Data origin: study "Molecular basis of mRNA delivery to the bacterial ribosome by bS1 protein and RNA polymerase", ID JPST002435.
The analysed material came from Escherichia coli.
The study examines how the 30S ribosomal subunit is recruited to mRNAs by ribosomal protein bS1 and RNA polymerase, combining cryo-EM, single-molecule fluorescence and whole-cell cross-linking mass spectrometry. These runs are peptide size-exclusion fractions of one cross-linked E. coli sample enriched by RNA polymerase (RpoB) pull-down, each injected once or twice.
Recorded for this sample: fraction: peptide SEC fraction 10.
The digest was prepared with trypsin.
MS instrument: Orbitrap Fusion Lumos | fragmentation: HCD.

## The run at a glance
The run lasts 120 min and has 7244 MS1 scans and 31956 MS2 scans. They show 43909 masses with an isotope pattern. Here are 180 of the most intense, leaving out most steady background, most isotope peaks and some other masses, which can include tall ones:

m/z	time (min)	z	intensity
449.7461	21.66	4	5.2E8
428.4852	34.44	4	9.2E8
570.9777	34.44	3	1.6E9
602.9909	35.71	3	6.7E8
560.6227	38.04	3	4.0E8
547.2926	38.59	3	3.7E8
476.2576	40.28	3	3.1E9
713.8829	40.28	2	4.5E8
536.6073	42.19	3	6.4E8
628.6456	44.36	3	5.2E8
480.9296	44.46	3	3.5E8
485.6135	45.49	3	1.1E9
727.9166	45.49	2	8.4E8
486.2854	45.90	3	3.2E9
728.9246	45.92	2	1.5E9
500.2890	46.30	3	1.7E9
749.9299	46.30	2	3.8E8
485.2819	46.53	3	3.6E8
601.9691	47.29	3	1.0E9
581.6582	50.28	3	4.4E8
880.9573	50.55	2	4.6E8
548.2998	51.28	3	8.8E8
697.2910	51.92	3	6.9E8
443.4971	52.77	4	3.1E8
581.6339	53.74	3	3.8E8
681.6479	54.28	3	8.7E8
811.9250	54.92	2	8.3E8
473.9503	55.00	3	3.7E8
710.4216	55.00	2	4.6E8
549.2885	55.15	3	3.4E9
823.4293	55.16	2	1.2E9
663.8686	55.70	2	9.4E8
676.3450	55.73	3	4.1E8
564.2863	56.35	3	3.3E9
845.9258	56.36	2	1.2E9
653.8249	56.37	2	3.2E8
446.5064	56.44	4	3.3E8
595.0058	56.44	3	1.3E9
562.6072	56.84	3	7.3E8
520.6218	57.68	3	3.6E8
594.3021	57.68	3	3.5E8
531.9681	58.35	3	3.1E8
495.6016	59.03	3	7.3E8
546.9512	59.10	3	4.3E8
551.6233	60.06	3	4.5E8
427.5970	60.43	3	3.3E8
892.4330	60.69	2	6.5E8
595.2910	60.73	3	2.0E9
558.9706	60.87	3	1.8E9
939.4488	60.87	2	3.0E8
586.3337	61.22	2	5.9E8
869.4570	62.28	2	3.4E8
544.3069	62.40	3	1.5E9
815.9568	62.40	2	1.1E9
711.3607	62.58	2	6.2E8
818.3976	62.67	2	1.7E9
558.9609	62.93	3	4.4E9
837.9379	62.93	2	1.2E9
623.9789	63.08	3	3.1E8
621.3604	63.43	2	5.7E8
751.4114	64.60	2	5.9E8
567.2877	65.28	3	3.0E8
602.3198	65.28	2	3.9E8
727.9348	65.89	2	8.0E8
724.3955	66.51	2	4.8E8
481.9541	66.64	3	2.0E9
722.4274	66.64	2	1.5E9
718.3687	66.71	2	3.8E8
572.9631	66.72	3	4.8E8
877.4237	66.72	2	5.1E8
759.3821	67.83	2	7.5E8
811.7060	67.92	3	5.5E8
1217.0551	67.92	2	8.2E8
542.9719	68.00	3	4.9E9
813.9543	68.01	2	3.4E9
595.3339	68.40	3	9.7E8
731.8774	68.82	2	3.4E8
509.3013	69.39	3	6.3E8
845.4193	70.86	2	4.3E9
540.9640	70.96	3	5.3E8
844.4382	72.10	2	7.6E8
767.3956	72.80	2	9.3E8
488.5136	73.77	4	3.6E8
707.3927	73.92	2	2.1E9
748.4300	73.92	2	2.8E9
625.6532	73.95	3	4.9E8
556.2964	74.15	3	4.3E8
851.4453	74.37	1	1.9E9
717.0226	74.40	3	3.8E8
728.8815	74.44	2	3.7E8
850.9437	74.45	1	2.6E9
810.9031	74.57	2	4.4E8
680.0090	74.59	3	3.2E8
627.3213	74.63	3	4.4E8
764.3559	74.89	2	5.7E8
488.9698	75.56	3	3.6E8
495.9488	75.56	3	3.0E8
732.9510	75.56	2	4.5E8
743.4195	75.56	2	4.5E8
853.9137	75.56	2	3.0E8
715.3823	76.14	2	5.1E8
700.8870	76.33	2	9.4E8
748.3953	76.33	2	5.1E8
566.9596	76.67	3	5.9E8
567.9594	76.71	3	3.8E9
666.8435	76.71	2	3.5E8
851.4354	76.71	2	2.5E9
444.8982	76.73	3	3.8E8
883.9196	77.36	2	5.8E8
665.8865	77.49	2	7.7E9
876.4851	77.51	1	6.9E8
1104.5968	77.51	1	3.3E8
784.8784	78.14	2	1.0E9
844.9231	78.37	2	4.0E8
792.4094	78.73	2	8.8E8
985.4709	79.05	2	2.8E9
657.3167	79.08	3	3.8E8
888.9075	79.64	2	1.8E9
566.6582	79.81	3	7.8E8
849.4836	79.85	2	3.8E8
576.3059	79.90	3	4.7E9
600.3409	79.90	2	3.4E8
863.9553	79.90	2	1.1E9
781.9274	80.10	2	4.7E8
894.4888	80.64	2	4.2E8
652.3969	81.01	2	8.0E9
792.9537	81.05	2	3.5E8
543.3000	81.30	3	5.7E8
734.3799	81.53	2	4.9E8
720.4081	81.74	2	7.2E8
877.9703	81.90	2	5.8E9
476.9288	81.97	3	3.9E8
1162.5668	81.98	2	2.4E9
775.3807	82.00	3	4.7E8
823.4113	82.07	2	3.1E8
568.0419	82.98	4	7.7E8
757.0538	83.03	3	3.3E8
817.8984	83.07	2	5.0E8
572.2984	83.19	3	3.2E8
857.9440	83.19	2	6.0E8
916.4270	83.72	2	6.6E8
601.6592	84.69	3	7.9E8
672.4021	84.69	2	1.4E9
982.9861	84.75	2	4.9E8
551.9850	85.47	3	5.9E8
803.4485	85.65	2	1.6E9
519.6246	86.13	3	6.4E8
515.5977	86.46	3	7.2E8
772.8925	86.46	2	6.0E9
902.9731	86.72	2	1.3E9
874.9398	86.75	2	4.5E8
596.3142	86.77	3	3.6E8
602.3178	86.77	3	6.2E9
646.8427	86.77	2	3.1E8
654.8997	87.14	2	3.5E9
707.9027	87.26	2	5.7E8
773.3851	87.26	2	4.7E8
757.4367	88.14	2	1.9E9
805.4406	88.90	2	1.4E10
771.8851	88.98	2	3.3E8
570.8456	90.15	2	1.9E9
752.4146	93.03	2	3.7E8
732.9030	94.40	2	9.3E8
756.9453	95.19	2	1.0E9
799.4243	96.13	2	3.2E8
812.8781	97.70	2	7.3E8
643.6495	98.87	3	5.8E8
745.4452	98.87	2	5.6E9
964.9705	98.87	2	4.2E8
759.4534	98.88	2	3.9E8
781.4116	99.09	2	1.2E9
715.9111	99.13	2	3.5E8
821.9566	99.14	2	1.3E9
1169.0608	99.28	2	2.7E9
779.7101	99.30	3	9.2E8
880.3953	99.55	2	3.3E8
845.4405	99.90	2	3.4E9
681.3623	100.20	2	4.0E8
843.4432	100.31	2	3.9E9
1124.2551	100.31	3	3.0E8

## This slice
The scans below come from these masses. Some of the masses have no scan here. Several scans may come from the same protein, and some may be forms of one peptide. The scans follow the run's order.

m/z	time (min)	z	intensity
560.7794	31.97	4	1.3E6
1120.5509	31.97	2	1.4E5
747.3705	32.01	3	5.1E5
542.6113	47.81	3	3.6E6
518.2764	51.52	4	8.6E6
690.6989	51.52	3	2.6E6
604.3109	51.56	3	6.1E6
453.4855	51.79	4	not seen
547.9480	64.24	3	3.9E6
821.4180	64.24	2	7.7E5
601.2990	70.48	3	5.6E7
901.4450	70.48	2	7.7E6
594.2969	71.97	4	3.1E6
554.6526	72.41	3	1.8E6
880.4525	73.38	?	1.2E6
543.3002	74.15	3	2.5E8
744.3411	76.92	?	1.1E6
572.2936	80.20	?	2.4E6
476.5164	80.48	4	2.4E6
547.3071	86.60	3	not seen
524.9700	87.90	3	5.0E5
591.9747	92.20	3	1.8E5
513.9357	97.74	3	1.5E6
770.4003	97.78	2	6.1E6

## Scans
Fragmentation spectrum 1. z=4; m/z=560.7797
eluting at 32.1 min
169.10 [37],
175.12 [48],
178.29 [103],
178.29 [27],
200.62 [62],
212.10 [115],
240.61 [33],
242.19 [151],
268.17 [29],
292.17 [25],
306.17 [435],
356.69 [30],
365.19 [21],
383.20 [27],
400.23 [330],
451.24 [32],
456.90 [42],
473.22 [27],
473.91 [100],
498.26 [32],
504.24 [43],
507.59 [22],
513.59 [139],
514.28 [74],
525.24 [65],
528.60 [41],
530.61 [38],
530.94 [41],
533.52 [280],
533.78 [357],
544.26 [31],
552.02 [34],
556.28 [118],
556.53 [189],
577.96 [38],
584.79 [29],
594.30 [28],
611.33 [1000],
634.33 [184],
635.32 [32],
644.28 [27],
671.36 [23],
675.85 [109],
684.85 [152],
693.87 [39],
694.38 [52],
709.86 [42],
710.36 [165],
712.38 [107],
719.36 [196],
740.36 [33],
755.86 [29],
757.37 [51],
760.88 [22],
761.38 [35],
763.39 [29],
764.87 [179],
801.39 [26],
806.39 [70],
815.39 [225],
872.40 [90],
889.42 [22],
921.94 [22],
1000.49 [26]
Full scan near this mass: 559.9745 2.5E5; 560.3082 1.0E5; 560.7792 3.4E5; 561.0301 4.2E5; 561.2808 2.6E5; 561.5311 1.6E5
Explained peaks: 175.12 [y1]; 400.23 [y3]; 200.62 [y3(2+)]; 514.28 [y4]; 611.33 [y5]; 306.17 [y5(2+)]; 712.38 [y6]; 356.69 [y6(2+)]; 473.22 [b4]; 644.28 [b6]; 757.37 [b7]; 872.40 [b8]; 1000.49 [b9]; 584.79 [b11(2+)]; 634.33 [b12(2+)]; 684.85 [b13(2+)]; 456.90 [b13(3+)]; 764.87 [b14(2+)]; 815.39 [b15(2+)]; 383.20 [y3-17]; 594.30 [y5-17]; 675.85 [b13-18(2+)]; 755.86 [b14-18(2+)]; 806.39 [b15-18(2+)]; 556.28 [prec-18(4+)]; 556.53 [prec-17(4+)]; 169.10 [int(PA)]; 212.10 [int(PN)]; 268.17 [int(PAV)]
Top hit: ATYHGNIDKPAVTC(+57.02)TPNPQR (prob. 0.99)
Source protein: Alkaline phosphatase (phoA, P00634)

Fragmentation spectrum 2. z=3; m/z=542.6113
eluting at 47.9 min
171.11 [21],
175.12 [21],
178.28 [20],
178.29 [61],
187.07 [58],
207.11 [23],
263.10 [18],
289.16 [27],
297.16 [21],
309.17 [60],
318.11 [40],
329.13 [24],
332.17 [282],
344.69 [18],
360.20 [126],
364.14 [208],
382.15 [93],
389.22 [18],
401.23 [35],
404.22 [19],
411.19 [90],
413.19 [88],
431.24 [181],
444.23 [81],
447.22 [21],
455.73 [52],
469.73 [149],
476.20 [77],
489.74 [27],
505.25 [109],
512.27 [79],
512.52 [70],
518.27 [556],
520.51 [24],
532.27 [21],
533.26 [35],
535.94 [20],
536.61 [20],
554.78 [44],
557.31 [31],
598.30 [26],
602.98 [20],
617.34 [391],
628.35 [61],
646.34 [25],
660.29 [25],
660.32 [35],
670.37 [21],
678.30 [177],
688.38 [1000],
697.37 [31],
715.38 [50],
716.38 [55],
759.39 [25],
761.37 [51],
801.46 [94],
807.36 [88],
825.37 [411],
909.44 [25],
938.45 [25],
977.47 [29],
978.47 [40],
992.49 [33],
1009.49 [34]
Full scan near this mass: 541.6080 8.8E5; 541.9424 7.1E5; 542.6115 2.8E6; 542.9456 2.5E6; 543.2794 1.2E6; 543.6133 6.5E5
Explained peaks: 175.12 [y1]; 1009.49 [y8]; 505.25 [y8(2+)]; 554.78 [y9(2+)]; 263.10 [b2]; 447.22 [b4]; 518.27 [b5]; 617.34 [b6]; 977.47 [b9]; 536.61 [prec-18(3+)]
Top hit: FDLAAVM(+15.99)GRTPEFR (prob. 0.85)
Source protein: Glycogen debranching enzyme (glgX, Q8X6X8)

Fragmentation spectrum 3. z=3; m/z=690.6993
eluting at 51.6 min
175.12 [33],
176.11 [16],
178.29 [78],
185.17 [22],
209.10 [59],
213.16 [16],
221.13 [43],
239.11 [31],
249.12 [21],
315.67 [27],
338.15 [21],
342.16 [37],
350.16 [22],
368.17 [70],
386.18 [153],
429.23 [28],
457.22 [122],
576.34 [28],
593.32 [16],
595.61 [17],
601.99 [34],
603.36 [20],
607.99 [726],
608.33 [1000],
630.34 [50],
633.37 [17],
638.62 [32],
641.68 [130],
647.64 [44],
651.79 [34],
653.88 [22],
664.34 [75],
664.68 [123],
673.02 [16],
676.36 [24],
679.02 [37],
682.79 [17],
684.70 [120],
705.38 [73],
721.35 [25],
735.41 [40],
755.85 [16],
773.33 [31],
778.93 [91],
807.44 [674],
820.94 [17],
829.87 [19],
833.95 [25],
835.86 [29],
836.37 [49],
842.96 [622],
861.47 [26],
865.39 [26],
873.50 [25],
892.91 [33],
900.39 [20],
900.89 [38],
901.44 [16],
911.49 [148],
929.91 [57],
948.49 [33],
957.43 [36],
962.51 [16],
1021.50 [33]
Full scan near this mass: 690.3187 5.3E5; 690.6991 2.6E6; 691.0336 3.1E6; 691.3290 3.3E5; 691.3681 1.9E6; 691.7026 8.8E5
Explained peaks: 175.12 [y1]; 633.37 [y5]; 603.36 [y10(2+)]; 653.88 [y11(2+)]; 735.41 [y12(2+)]; 778.93 [y13(2+)]; 807.44 [y14(2+)]; 842.96 [y15(2+)]; 911.49 [y16(2+)]; 607.99 [y16(3+)]; 641.68 [y17(3+)]; 249.12 [b2]; 386.18 [b3]; 457.22 [b4]; 865.39 [b8]; 948.49 [b17(2+)]; 873.50 [y7-17]; 833.95 [y15-18(2+)]; 368.17 [b3-18]; 221.13 [a2]; 429.23 [a4]; 684.70 [prec-18(3+)]; 209.10 [int(HA)]; 239.11 [int(TH)]; 608.33 [y16(3+)+i]
Top hit: FTHAGSYTTTITRPTLFR (prob. 0.99)
Source protein: AMP nucleosidase (amn, P0AE13)

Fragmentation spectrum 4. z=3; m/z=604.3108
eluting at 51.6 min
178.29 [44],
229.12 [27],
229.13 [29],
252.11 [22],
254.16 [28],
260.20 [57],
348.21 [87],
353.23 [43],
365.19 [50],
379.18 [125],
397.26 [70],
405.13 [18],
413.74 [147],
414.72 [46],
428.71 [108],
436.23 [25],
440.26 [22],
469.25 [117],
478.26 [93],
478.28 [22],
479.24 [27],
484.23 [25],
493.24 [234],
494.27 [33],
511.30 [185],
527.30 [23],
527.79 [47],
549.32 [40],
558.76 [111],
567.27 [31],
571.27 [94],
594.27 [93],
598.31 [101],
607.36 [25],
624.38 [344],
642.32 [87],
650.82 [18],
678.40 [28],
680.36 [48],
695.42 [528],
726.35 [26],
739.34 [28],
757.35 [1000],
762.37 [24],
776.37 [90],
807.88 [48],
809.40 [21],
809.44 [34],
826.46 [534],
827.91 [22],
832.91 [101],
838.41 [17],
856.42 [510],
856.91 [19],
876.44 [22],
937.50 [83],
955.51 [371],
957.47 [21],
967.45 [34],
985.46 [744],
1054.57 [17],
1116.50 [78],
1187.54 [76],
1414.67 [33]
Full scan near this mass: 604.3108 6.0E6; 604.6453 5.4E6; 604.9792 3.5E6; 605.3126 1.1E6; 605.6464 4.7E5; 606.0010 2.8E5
Explained peaks: 260.20 [y2]; 397.26 [y3]; 511.30 [y4]; 624.38 [y5]; 695.42 [y6]; 348.21 [y6(2+)]; 826.46 [y7]; 413.74 [y7(2+)]; 955.51 [y8]; 478.26 [y8(2+)]; 1054.57 [y9]; 527.79 [y9(2+)]; 827.91 [y15(2+)]; 254.16 [b2]; 353.23 [b3]; 440.26 [b4]; 527.30 [b5]; 642.32 [b6]; 757.35 [b7]; 379.18 [b7(2+)]; 856.42 [b8]; 428.71 [b8(2+)]; 985.46 [b9]; 493.24 [b9(2+)]; 1116.50 [b10]; 558.76 [b10(2+)]; 1187.54 [b11]; 594.27 [b11(2+)]; 650.82 [b12(2+)]; 1414.67 [b13]; 776.37 [b14(2+)]; 832.91 [b15(2+)]; 494.27 [y4-17]; 607.36 [y5-17]; 678.40 [y6-17]; 809.44 [y7-17]; 937.50 [y8-18]; 469.25 [y8-18(2+)]; 739.34 [b7-18]; 838.41 [b8-18]; 967.45 [b9-18]; 484.23 [b9-18(2+)]; 957.47 [a9]; 598.31 [prec-18(3+)]; 229.12 [int(VE)]; 252.11 [int(NH)]; 365.19 [int(INH)]; 405.13 [int(SSDD)]; 436.23 [int(AINH)]; 478.28 [int(INHI)]
Top hit: RPVSSDDVEMAINHIK (prob. 0.99)
Source protein: Transcriptional repressor NrdR (nrdR, P0A8D2)

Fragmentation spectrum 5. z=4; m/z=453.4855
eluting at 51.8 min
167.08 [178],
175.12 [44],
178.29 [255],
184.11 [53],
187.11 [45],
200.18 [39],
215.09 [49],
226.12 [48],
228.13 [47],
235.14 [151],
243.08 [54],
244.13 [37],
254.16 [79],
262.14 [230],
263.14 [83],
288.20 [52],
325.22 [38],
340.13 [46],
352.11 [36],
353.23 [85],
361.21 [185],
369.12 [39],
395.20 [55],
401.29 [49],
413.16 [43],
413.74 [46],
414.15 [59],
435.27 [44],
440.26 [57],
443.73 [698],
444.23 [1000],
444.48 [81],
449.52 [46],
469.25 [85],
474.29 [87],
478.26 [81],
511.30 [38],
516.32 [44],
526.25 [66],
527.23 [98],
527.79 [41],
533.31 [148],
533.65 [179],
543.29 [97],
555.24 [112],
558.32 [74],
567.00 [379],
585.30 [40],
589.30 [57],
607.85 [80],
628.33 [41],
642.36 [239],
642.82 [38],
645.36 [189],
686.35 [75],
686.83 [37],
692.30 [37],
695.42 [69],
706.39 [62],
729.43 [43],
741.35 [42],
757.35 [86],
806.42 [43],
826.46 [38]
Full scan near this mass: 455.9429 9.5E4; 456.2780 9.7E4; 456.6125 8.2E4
Same neutral mass as scan 4, at another charge and at about the same time. The peaks in common include that scan's b4, b7, y4, y6, y7, y7(2+), y8(2+) and y9(2+).
Explained peaks: 511.30 [y4]; 695.42 [y6]; 826.46 [y7]; 413.74 [y7(2+)]; 478.26 [y8(2+)]; 527.79 [y9(2+)]; 585.30 [y10(2+)]; 642.82 [y11(2+)]; 254.16 [b2]; 353.23 [b3]; 440.26 [b4]; 757.35 [b7]; 469.25 [y8-18(2+)]
Top hit: RPVSSDDVEMAINHIK (prob. 0.90)
Source protein: Transcriptional repressor NrdR (nrdR, P0A8D2)

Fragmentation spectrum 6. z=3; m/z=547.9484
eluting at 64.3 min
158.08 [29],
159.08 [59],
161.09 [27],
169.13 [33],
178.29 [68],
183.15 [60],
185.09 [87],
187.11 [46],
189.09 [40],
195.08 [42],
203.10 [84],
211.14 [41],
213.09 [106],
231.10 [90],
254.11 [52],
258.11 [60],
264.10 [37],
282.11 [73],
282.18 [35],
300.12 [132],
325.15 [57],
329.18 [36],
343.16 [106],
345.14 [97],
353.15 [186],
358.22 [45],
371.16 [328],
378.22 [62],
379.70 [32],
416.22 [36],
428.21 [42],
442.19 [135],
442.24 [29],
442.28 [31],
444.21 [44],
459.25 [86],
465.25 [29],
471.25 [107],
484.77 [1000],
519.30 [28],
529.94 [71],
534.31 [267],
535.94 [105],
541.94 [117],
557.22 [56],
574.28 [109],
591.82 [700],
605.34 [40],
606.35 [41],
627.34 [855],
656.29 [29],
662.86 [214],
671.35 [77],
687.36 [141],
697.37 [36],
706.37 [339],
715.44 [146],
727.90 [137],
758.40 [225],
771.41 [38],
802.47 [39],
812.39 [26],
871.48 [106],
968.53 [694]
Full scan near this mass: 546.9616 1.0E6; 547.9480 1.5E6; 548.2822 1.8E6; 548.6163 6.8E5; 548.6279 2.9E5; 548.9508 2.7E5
Explained peaks: 459.25 [y3]; 574.28 [y4]; 687.36 [y5]; 758.40 [y6]; 379.70 [y6(2+)]; 871.48 [y7]; 968.53 [y8]; 484.77 [y8(2+)]; 534.31 [y9(2+)]; 591.82 [y10(2+)]; 627.34 [y11(2+)]; 662.86 [y12(2+)]; 442.24 [y12(3+)]; 706.37 [y13(2+)]; 471.25 [y13(3+)]; 231.10 [b2]; 697.37 [y13-18(2+)]; 213.09 [b2-18]; 300.12 [b3-18]; 371.16 [b4-18]; 442.19 [b5-18]; 557.22 [b6-18]; 656.29 [b7-18]; 203.10 [a2]; 541.94 [prec-18(3+)]; 159.08 [int(SA)]; 161.09 [int(TS-28)]; 183.15 [int(PL-28)]; 189.09 [int(TS)]; 211.14 [int(PL)]; 258.11 [int(AAD)]; 282.18 [int(PLA)]; 345.14 [int(SAAD)]
Top hit: ETSAADVPLAIDHFR (prob. 0.99)
Source protein: Aldehyde dehydrogenase B (aldB, P37685)

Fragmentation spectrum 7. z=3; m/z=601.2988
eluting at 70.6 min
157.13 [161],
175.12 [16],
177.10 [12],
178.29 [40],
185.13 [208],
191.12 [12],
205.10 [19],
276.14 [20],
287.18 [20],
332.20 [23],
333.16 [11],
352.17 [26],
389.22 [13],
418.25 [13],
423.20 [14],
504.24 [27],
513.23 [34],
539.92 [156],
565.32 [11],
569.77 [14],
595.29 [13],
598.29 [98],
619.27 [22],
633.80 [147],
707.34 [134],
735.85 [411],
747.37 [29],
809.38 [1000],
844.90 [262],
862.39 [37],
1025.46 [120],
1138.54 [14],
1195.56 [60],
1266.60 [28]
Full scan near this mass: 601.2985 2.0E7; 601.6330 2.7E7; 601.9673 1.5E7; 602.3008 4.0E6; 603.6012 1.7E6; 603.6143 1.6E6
Explained peaks: 175.12 [y1]; 504.24 [y4]; 619.27 [y5]; 747.37 [y6]; 862.39 [y7]; 1025.46 [y8]; 513.23 [y8(2+)]; 1138.54 [y9]; 569.77 [y9(2+)]; 1195.56 [y10]; 598.29 [y10(2+)]; 1266.60 [y11]; 633.80 [y11(2+)]; 707.34 [y12(2+)]; 735.85 [y13(2+)]; 809.38 [y14(2+)]; 539.92 [y14(3+)]; 844.90 [y15(2+)]; 185.13 [b2]; 332.20 [b3]; 389.22 [b4]; 157.13 [a2]; 595.29 [prec-18(3+)]; 177.10 [int(FG-28)]; 205.10 [int(FG)]; 276.14 [int(AFG)]; 333.16 [int(GFAG)]; 352.17 [int(FGF)]; 423.20 [int(AFGF)]
Top hit: LAFGFAGIYDKDEAER (prob. 0.99)
Source protein: Phage recombination protein Bet (ECs_1175, A0A0H3JHA6)

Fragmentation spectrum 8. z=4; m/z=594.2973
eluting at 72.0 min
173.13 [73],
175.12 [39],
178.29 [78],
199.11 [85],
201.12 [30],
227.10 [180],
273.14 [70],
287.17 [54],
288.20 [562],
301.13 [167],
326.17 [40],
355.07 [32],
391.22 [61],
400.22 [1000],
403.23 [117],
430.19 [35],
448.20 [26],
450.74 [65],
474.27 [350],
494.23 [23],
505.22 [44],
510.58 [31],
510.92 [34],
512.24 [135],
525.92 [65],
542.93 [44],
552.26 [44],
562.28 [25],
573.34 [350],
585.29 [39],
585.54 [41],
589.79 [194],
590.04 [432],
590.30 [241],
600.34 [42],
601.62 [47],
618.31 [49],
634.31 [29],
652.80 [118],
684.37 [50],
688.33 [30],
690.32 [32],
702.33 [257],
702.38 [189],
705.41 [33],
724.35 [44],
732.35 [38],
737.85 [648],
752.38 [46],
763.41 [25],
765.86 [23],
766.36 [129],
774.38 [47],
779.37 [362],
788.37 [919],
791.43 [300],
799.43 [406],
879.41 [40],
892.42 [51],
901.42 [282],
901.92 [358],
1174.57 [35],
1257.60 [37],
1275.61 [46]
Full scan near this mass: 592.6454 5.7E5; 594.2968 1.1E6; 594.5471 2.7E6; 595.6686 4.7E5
Explained peaks: 175.12 [y1]; 288.20 [y2]; 403.23 [y3]; 474.27 [y4]; 573.34 [y5]; 287.17 [y5(2+)]; 702.38 [y6]; 799.43 [y7]; 400.22 [y7(2+)]; 450.74 [y8(2+)]; 301.13 [b2]; 448.20 [b3]; 505.22 [b4]; 618.31 [b5]; 732.35 [b6]; 652.80 [b10(2+)]; 702.33 [b11(2+)]; 737.85 [b12(2+)]; 788.37 [b13(2+)]; 525.92 [b13(3+)]; 901.42 [b15(2+)]; 634.31 [b16(3+)]; 684.37 [y6-18]; 391.22 [y7-18(2+)]; 430.19 [b3-18]; 779.37 [b13-18(2+)]; 892.42 [b15-18(2+)]; 273.14 [a2]; 589.79 [prec-18(4+)]; 590.04 [prec-17(4+)]; 199.11 [int(TP)]; 227.10 [int(PE)]; 326.17 [int(PEV)]; 512.24 [int(PEVAD)]; 590.30 [prec-17(4+)+i]; 901.92 [b15(2+)+i]
Top hit: HYFGINWDRDVATPEVADIR (prob. 0.99)
Source protein: Proline--tRNA ligase (proS, Q8X8W2)

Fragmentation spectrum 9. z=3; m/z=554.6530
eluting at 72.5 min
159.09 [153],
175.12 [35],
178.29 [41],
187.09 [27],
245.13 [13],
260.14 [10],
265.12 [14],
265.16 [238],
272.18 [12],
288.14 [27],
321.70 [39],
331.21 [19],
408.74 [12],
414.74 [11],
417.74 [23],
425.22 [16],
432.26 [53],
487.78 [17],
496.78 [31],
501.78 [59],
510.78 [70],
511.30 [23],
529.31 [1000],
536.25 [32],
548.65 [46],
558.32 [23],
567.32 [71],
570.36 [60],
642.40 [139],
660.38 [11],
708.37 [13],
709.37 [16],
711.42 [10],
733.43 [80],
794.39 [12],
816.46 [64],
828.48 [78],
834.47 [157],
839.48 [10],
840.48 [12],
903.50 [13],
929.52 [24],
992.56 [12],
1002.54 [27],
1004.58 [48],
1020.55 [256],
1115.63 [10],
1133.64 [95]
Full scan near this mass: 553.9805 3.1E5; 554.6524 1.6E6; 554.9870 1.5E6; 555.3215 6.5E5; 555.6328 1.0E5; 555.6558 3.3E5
Explained peaks: 175.12 [y1]; 331.21 [y3]; 432.26 [y4]; 529.31 [y5]; 265.16 [y5(2+)]; 642.40 [y6]; 321.70 [y6(2+)]; 828.48 [y7]; 414.74 [y7(2+)]; 929.52 [y8]; 570.36 [b6]; 733.43 [b7]; 834.47 [b8]; 417.74 [b8(2+)]; 1020.55 [b9]; 510.78 [b9(2+)]; 1133.64 [b10]; 567.32 [b10(2+)]; 511.30 [y5-18]; 816.46 [b8-18]; 408.74 [b8-18(2+)]; 1002.54 [b9-18]; 501.78 [b9-18(2+)]; 1115.63 [b10-18]; 558.32 [b10-18(2+)]; 992.56 [a9]; 548.65 [prec-18(3+)]; 260.14 [int(TW-28)]; 265.12 [int(YT)]; 288.14 [int(TW)]; 159.09 [immonium W]
Top hit: KLASGLYTWLPTGVR (prob. 0.99)
Source protein: Proline--tRNA ligase (proS, Q8X8W2)

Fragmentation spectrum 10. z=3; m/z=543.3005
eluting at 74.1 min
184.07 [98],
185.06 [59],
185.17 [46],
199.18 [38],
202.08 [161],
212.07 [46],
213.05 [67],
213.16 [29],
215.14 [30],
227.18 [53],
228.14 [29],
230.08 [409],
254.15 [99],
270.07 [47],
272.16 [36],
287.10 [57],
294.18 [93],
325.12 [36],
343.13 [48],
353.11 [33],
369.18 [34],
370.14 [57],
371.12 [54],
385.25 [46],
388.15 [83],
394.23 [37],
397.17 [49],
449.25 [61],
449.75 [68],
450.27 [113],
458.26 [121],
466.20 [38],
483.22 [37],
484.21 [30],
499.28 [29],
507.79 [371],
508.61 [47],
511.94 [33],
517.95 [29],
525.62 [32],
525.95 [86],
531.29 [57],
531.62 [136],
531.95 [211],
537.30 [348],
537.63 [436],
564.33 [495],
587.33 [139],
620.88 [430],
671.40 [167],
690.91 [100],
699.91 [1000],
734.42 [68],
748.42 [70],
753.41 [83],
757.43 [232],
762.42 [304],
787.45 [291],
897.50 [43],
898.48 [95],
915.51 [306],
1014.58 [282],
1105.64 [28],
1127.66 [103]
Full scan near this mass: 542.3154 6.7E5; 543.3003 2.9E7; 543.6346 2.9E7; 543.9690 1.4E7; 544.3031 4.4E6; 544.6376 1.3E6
Explained peaks: no assignments
Top hit: unknown

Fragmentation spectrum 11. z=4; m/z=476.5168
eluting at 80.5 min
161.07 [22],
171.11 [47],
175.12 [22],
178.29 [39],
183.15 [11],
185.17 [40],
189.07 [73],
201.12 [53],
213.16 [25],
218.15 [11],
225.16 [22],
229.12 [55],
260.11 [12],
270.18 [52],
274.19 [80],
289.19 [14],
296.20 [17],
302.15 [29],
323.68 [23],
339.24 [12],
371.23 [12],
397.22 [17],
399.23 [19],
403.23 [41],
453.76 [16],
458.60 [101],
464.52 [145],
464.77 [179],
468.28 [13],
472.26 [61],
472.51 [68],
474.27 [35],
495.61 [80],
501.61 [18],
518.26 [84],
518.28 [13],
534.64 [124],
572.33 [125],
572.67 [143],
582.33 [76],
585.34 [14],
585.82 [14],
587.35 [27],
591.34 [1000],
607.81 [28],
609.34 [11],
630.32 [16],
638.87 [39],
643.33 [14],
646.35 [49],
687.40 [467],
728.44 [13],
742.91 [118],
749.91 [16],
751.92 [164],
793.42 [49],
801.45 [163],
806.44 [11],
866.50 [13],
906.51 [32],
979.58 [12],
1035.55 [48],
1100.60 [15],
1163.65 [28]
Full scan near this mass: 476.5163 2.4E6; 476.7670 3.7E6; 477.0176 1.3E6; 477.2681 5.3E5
Explained peaks: 175.12 [y1]; 274.19 [y2]; 403.23 [y3]; 518.26 [y4]; 646.35 [y5]; 323.68 [y5(2+)]; 793.42 [y6]; 397.22 [y6(2+)]; 906.51 [y7]; 453.76 [y7(2+)]; 1035.55 [y8]; 518.28 [y8(2+)]; 1163.65 [y9]; 582.33 [y9(2+)]; 638.87 [y10(2+)]; 687.40 [y11(2+)]; 458.60 [y11(3+)]; 751.92 [y12(2+)]; 501.61 [y12(3+)]; 801.45 [y13(2+)]; 534.64 [y13(3+)]; 572.33 [y14(3+)]; 591.34 [y15(3+)]; 189.07 [b2]; 302.15 [b3]; 742.91 [y12-18(2+)]; 161.07 [a2]; 472.26 [prec-17(4+)]; 171.11 [int(GL)]; 185.17 [int(LV-28)]; 201.12 [int(VE-28)]; 213.16 [int(LV)]; 229.12 [int(VE)]; 270.18 [int(GLV)]; 339.24 [int(PLK)]; 371.23 [int(LKE)]; 399.23 [int(GLVE)]; 468.28 [int(EPLK)]; 728.44 [int(PLKELF)]; 472.51 [prec-17(4+)+i]; 572.67 [y14(3+)+i]
Top hit: MGLVEPLKELFKDEVR (prob. 0.99)
Source protein: GMP synthase [glutamine-hydrolyzing] (guaA, P64295)

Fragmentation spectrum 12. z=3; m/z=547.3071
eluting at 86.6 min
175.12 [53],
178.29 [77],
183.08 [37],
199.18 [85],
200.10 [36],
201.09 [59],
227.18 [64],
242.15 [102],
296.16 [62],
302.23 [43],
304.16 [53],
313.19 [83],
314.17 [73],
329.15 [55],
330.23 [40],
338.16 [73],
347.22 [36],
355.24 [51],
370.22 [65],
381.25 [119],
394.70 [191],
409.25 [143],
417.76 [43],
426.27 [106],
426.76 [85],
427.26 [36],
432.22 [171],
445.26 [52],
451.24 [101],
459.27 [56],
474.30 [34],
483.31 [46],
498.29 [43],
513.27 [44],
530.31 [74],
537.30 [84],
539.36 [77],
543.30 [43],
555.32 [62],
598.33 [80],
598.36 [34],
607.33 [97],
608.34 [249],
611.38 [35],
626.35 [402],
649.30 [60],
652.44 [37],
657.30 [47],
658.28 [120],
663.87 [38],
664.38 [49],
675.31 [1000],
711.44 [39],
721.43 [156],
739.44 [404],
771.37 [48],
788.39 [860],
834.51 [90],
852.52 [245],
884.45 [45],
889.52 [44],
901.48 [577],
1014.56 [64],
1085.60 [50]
Explained peaks: 175.12 [y1]; 304.16 [y2]; 432.22 [y3]; 675.31 [y5]; 338.16 [y5(2+)]; 788.39 [y6]; 394.70 [y6(2+)]; 901.48 [y7]; 451.24 [y7(2+)]; 1014.56 [y8]; 1085.60 [y9]; 543.30 [y9(2+)]; 607.33 [y10(2+)]; 663.87 [y11(2+)]; 201.09 [b2]; 314.17 [b3]; 427.26 [b4]; 555.32 [b5]; 626.35 [b6]; 739.44 [b7]; 852.52 [b8]; 657.30 [y5-18]; 658.28 [y5-17]; 329.15 [y5-18(2+)]; 771.37 [y6-17]; 884.45 [y7-17]; 598.33 [y10-18(2+)]; 183.08 [b2-18]; 296.16 [b3-18]; 409.25 [b4-18]; 537.30 [b5-18]; 608.34 [b6-18]; 721.43 [b7-18]; 834.51 [b8-18]; 598.36 [a6]; 711.44 [a7]; 199.18 [int(LI-28)]; 200.10 [int(QA)]; 227.18 [int(LI)]; 242.15 [int(IQ)]; 313.19 [int(IQA)]; 355.24 [int(LIQ)]; 426.27 [int(ALIQ)]; 664.38 [y11(2+)+i]
Top hit: EALIQAIILQDQER (prob. 0.99)
Source protein: HTH-type transcriptional regulator UidR (uidR, P0ACT8)

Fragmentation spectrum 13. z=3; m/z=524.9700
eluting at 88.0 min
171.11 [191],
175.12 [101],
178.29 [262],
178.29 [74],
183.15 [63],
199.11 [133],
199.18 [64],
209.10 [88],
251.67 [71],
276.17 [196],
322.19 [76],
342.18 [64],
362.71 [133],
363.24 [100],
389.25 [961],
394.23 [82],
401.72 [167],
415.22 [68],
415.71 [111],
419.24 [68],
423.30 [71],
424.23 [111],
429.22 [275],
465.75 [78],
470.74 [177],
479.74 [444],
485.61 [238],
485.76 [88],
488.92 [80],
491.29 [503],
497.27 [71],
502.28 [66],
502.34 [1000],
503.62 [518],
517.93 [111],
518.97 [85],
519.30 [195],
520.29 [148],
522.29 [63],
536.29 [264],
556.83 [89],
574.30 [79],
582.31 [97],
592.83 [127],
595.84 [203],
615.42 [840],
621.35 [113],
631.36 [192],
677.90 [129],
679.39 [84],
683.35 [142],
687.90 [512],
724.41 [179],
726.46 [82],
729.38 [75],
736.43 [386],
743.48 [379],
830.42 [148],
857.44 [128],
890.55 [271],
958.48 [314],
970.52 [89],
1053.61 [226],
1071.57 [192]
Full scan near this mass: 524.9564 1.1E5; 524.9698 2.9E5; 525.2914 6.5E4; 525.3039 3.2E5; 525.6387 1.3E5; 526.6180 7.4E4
Explained peaks: 175.12 [y1]; 276.17 [y2]; 389.25 [y3]; 502.34 [y4]; 251.67 [y4(2+)]; 615.42 [y5]; 743.48 [y6]; 890.55 [y7]; 1053.61 [y8]; 595.84 [y9(2+)]; 631.36 [y10(2+)]; 687.90 [y11(2+)]; 736.43 [y12(2+)]; 491.29 [y12(3+)]; 199.11 [b2]; 520.29 [b5]; 683.35 [b6]; 342.18 [b6(2+)]; 830.42 [b7]; 415.71 [b7(2+)]; 958.48 [b8]; 479.74 [b8(2+)]; 1071.57 [b9]; 536.29 [b9(2+)]; 592.83 [b10(2+)]; 726.46 [y6-17]; 363.24 [y6-18(2+)]; 679.39 [y11-17(2+)]; 502.28 [b5-18]; 470.74 [b8-18(2+)]; 171.11 [a2]; 518.97 [prec-18(3+)]; 519.30 [prec-17(3+)]; 209.10 [int(AH)]; 322.19 [int(LAH)]; 419.24 [int(PLAH)]; 582.31 [int(PLAHY)]; 729.38 [int(PLAHYF)]
Top hit: TPLAHYFQLLLTR (prob. 0.99)
Source protein: Uncharacterized protein YmjA (ymjA, P0ACV8)

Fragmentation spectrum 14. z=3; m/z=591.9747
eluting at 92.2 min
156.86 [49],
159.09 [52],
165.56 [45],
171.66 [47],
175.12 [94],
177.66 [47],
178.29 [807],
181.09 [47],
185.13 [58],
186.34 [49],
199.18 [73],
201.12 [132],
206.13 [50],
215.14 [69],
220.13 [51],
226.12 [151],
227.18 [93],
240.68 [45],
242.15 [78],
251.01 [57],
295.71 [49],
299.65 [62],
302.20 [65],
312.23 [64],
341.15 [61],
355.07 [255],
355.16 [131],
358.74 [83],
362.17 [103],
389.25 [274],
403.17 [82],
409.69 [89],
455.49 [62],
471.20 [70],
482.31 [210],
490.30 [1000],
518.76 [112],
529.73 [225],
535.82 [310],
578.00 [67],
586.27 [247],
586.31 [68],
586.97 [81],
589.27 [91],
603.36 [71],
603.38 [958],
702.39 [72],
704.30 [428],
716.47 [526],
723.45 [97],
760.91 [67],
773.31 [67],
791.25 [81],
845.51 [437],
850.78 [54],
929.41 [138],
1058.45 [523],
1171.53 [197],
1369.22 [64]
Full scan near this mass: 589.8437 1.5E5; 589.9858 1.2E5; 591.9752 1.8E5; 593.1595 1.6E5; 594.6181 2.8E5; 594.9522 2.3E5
Explained peaks: 175.12 [y1]; 389.25 [y3]; 490.30 [y4]; 603.38 [y5]; 302.20 [y5(2+)]; 716.47 [y6]; 358.74 [y6(2+)]; 845.51 [y7]; 535.82 [y9(2+)]; 403.17 [b4]; 589.27 [b6]; 704.30 [b7]; 929.41 [b9]; 1058.45 [b10]; 1171.53 [b11]; 199.18 [int(LI-28)]; 215.14 [int(IT)]; 226.12 [int(PQ)]; 227.18 [int(LI)]; 341.15 [int(DPQ)]; 355.16 [int(PQE)]
Top hit: VGMDSVDPQELITTLR (prob. 0.99)
Source protein: Phage recombination protein Bet (ECs_1175, A0A0H3JHA6)

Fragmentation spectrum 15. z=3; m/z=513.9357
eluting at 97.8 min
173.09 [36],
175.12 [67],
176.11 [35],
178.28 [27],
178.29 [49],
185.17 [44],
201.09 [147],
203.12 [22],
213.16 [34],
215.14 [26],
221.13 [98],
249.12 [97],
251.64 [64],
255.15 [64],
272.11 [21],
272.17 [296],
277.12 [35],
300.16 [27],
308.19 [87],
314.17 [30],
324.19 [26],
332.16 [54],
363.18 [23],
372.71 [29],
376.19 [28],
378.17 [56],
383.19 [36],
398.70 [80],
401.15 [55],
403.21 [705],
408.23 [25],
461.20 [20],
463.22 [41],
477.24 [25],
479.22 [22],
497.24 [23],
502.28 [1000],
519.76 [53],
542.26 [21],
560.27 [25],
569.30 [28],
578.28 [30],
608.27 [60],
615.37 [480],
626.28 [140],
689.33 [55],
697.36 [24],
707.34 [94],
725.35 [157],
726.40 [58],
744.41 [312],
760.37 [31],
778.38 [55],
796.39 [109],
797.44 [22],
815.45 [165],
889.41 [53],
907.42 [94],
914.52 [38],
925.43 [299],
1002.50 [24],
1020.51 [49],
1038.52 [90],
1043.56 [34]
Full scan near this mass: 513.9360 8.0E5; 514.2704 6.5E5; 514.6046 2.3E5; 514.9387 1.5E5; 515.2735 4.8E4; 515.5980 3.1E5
Explained peaks: 175.12 [y1]; 272.17 [y2]; 403.21 [y3]; 502.28 [y4]; 251.64 [y4(2+)]; 615.37 [y5]; 308.19 [y5(2+)]; 744.41 [y6]; 372.71 [y6(2+)]; 815.45 [y7]; 408.23 [y7(2+)]; 914.52 [y8]; 1043.56 [y9]; 249.12 [b2]; 497.24 [b4]; 626.28 [b5]; 725.35 [b6]; 796.39 [b7]; 925.43 [b8]; 1038.52 [b9]; 255.15 [y2-17]; 726.40 [y6-18]; 797.44 [y7-18]; 332.16 [b3-18]; 608.27 [b5-18]; 707.34 [b6-18]; 778.38 [b7-18]; 907.42 [b8-18]; 1020.51 [b9-18]; 221.13 [a2]; 697.36 [a6]; 173.09 [int(AE-28)]; 185.17 [int(LV-28)]; 201.09 [int(AE)]; 213.16 [int(LV)]; 277.12 [int(FE)]; 300.16 [int(EVA)]; 314.17 [int(AEL)]; 376.19 [int(FEV)]; 378.17 [int(TFE)]; 477.24 [int(TFEV)]; 479.22 [int(TTFE)]
Top hit: FTTFEVAELVMPR (prob. 0.99)
Source protein: Transcriptional repressor NrdR (nrdR, P0A8D2)

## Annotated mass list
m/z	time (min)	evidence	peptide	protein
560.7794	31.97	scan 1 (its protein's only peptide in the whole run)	ATYHGNIDKPAVTC(+57.02)TPNPQR	phoA (rests on one peptide)
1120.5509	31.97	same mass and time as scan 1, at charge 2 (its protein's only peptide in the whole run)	ATYHGNIDKPAVTC(+57.02)TPNPQR	phoA (rests on one peptide)
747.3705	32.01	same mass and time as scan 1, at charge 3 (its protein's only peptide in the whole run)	ATYHGNIDKPAVTC(+57.02)TPNPQR	phoA (rests on one peptide)
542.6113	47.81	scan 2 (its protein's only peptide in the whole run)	FDLAAVM(+15.99)GRTPEFR	glgX (rests on one peptide)
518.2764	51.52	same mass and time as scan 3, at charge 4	FTHAGSYTTTITRPTLFR	amn
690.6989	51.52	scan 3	FTHAGSYTTTITRPTLFR	amn
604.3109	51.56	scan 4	RPVSSDDVEMAINHIK	nrdR
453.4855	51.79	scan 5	RPVSSDDVEMAINHIK	nrdR
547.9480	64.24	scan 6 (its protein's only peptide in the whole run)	ETSAADVPLAIDHFR	aldB (rests on one peptide)
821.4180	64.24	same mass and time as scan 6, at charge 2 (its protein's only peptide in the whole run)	ETSAADVPLAIDHFR	aldB (rests on one peptide)
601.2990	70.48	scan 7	LAFGFAGIYDKDEAER	Phage recombination protein Bet (A0A0H3JHA6)
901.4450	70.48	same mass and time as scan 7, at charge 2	LAFGFAGIYDKDEAER	Phage recombination protein Bet (A0A0H3JHA6)
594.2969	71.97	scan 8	HYFGINWDRDVATPEVADIR	proS
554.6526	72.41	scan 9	KLASGLYTWLPTGVR	proS
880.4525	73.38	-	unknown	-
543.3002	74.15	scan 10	unknown	-
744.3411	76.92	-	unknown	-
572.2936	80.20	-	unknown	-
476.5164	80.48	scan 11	MGLVEPLKELFKDEVR	guaA
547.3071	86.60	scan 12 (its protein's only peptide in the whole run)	EALIQAIILQDQER	uidR (rests on one peptide)
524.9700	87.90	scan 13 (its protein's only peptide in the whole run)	TPLAHYFQLLLTR	ymjA (rests on one peptide)
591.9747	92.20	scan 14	VGMDSVDPQELITTLR	Phage recombination protein Bet (A0A0H3JHA6)
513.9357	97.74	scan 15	FTTFEVAELVMPR	nrdR
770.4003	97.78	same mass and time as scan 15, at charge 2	FTTFEVAELVMPR	nrdR

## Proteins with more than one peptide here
- Scans 4, 5 and 15: 2 peptides of Transcriptional repressor NrdR (nrdR, P0A8D2). These scans cover residues 38-50 and 77-92 of its 149 residues.
- Scans 7 and 14: 2 peptides of Phage recombination protein Bet (ECs_1175, A0A0H3JHA6). These scans cover residues 16-31 and 162-177 of its 261 residues.
- Scans 8 and 9: 2 peptides of Proline--tRNA ligase (proS, Q8X8W2). These scans cover residues 34-48 and 369-388 of its 572 residues.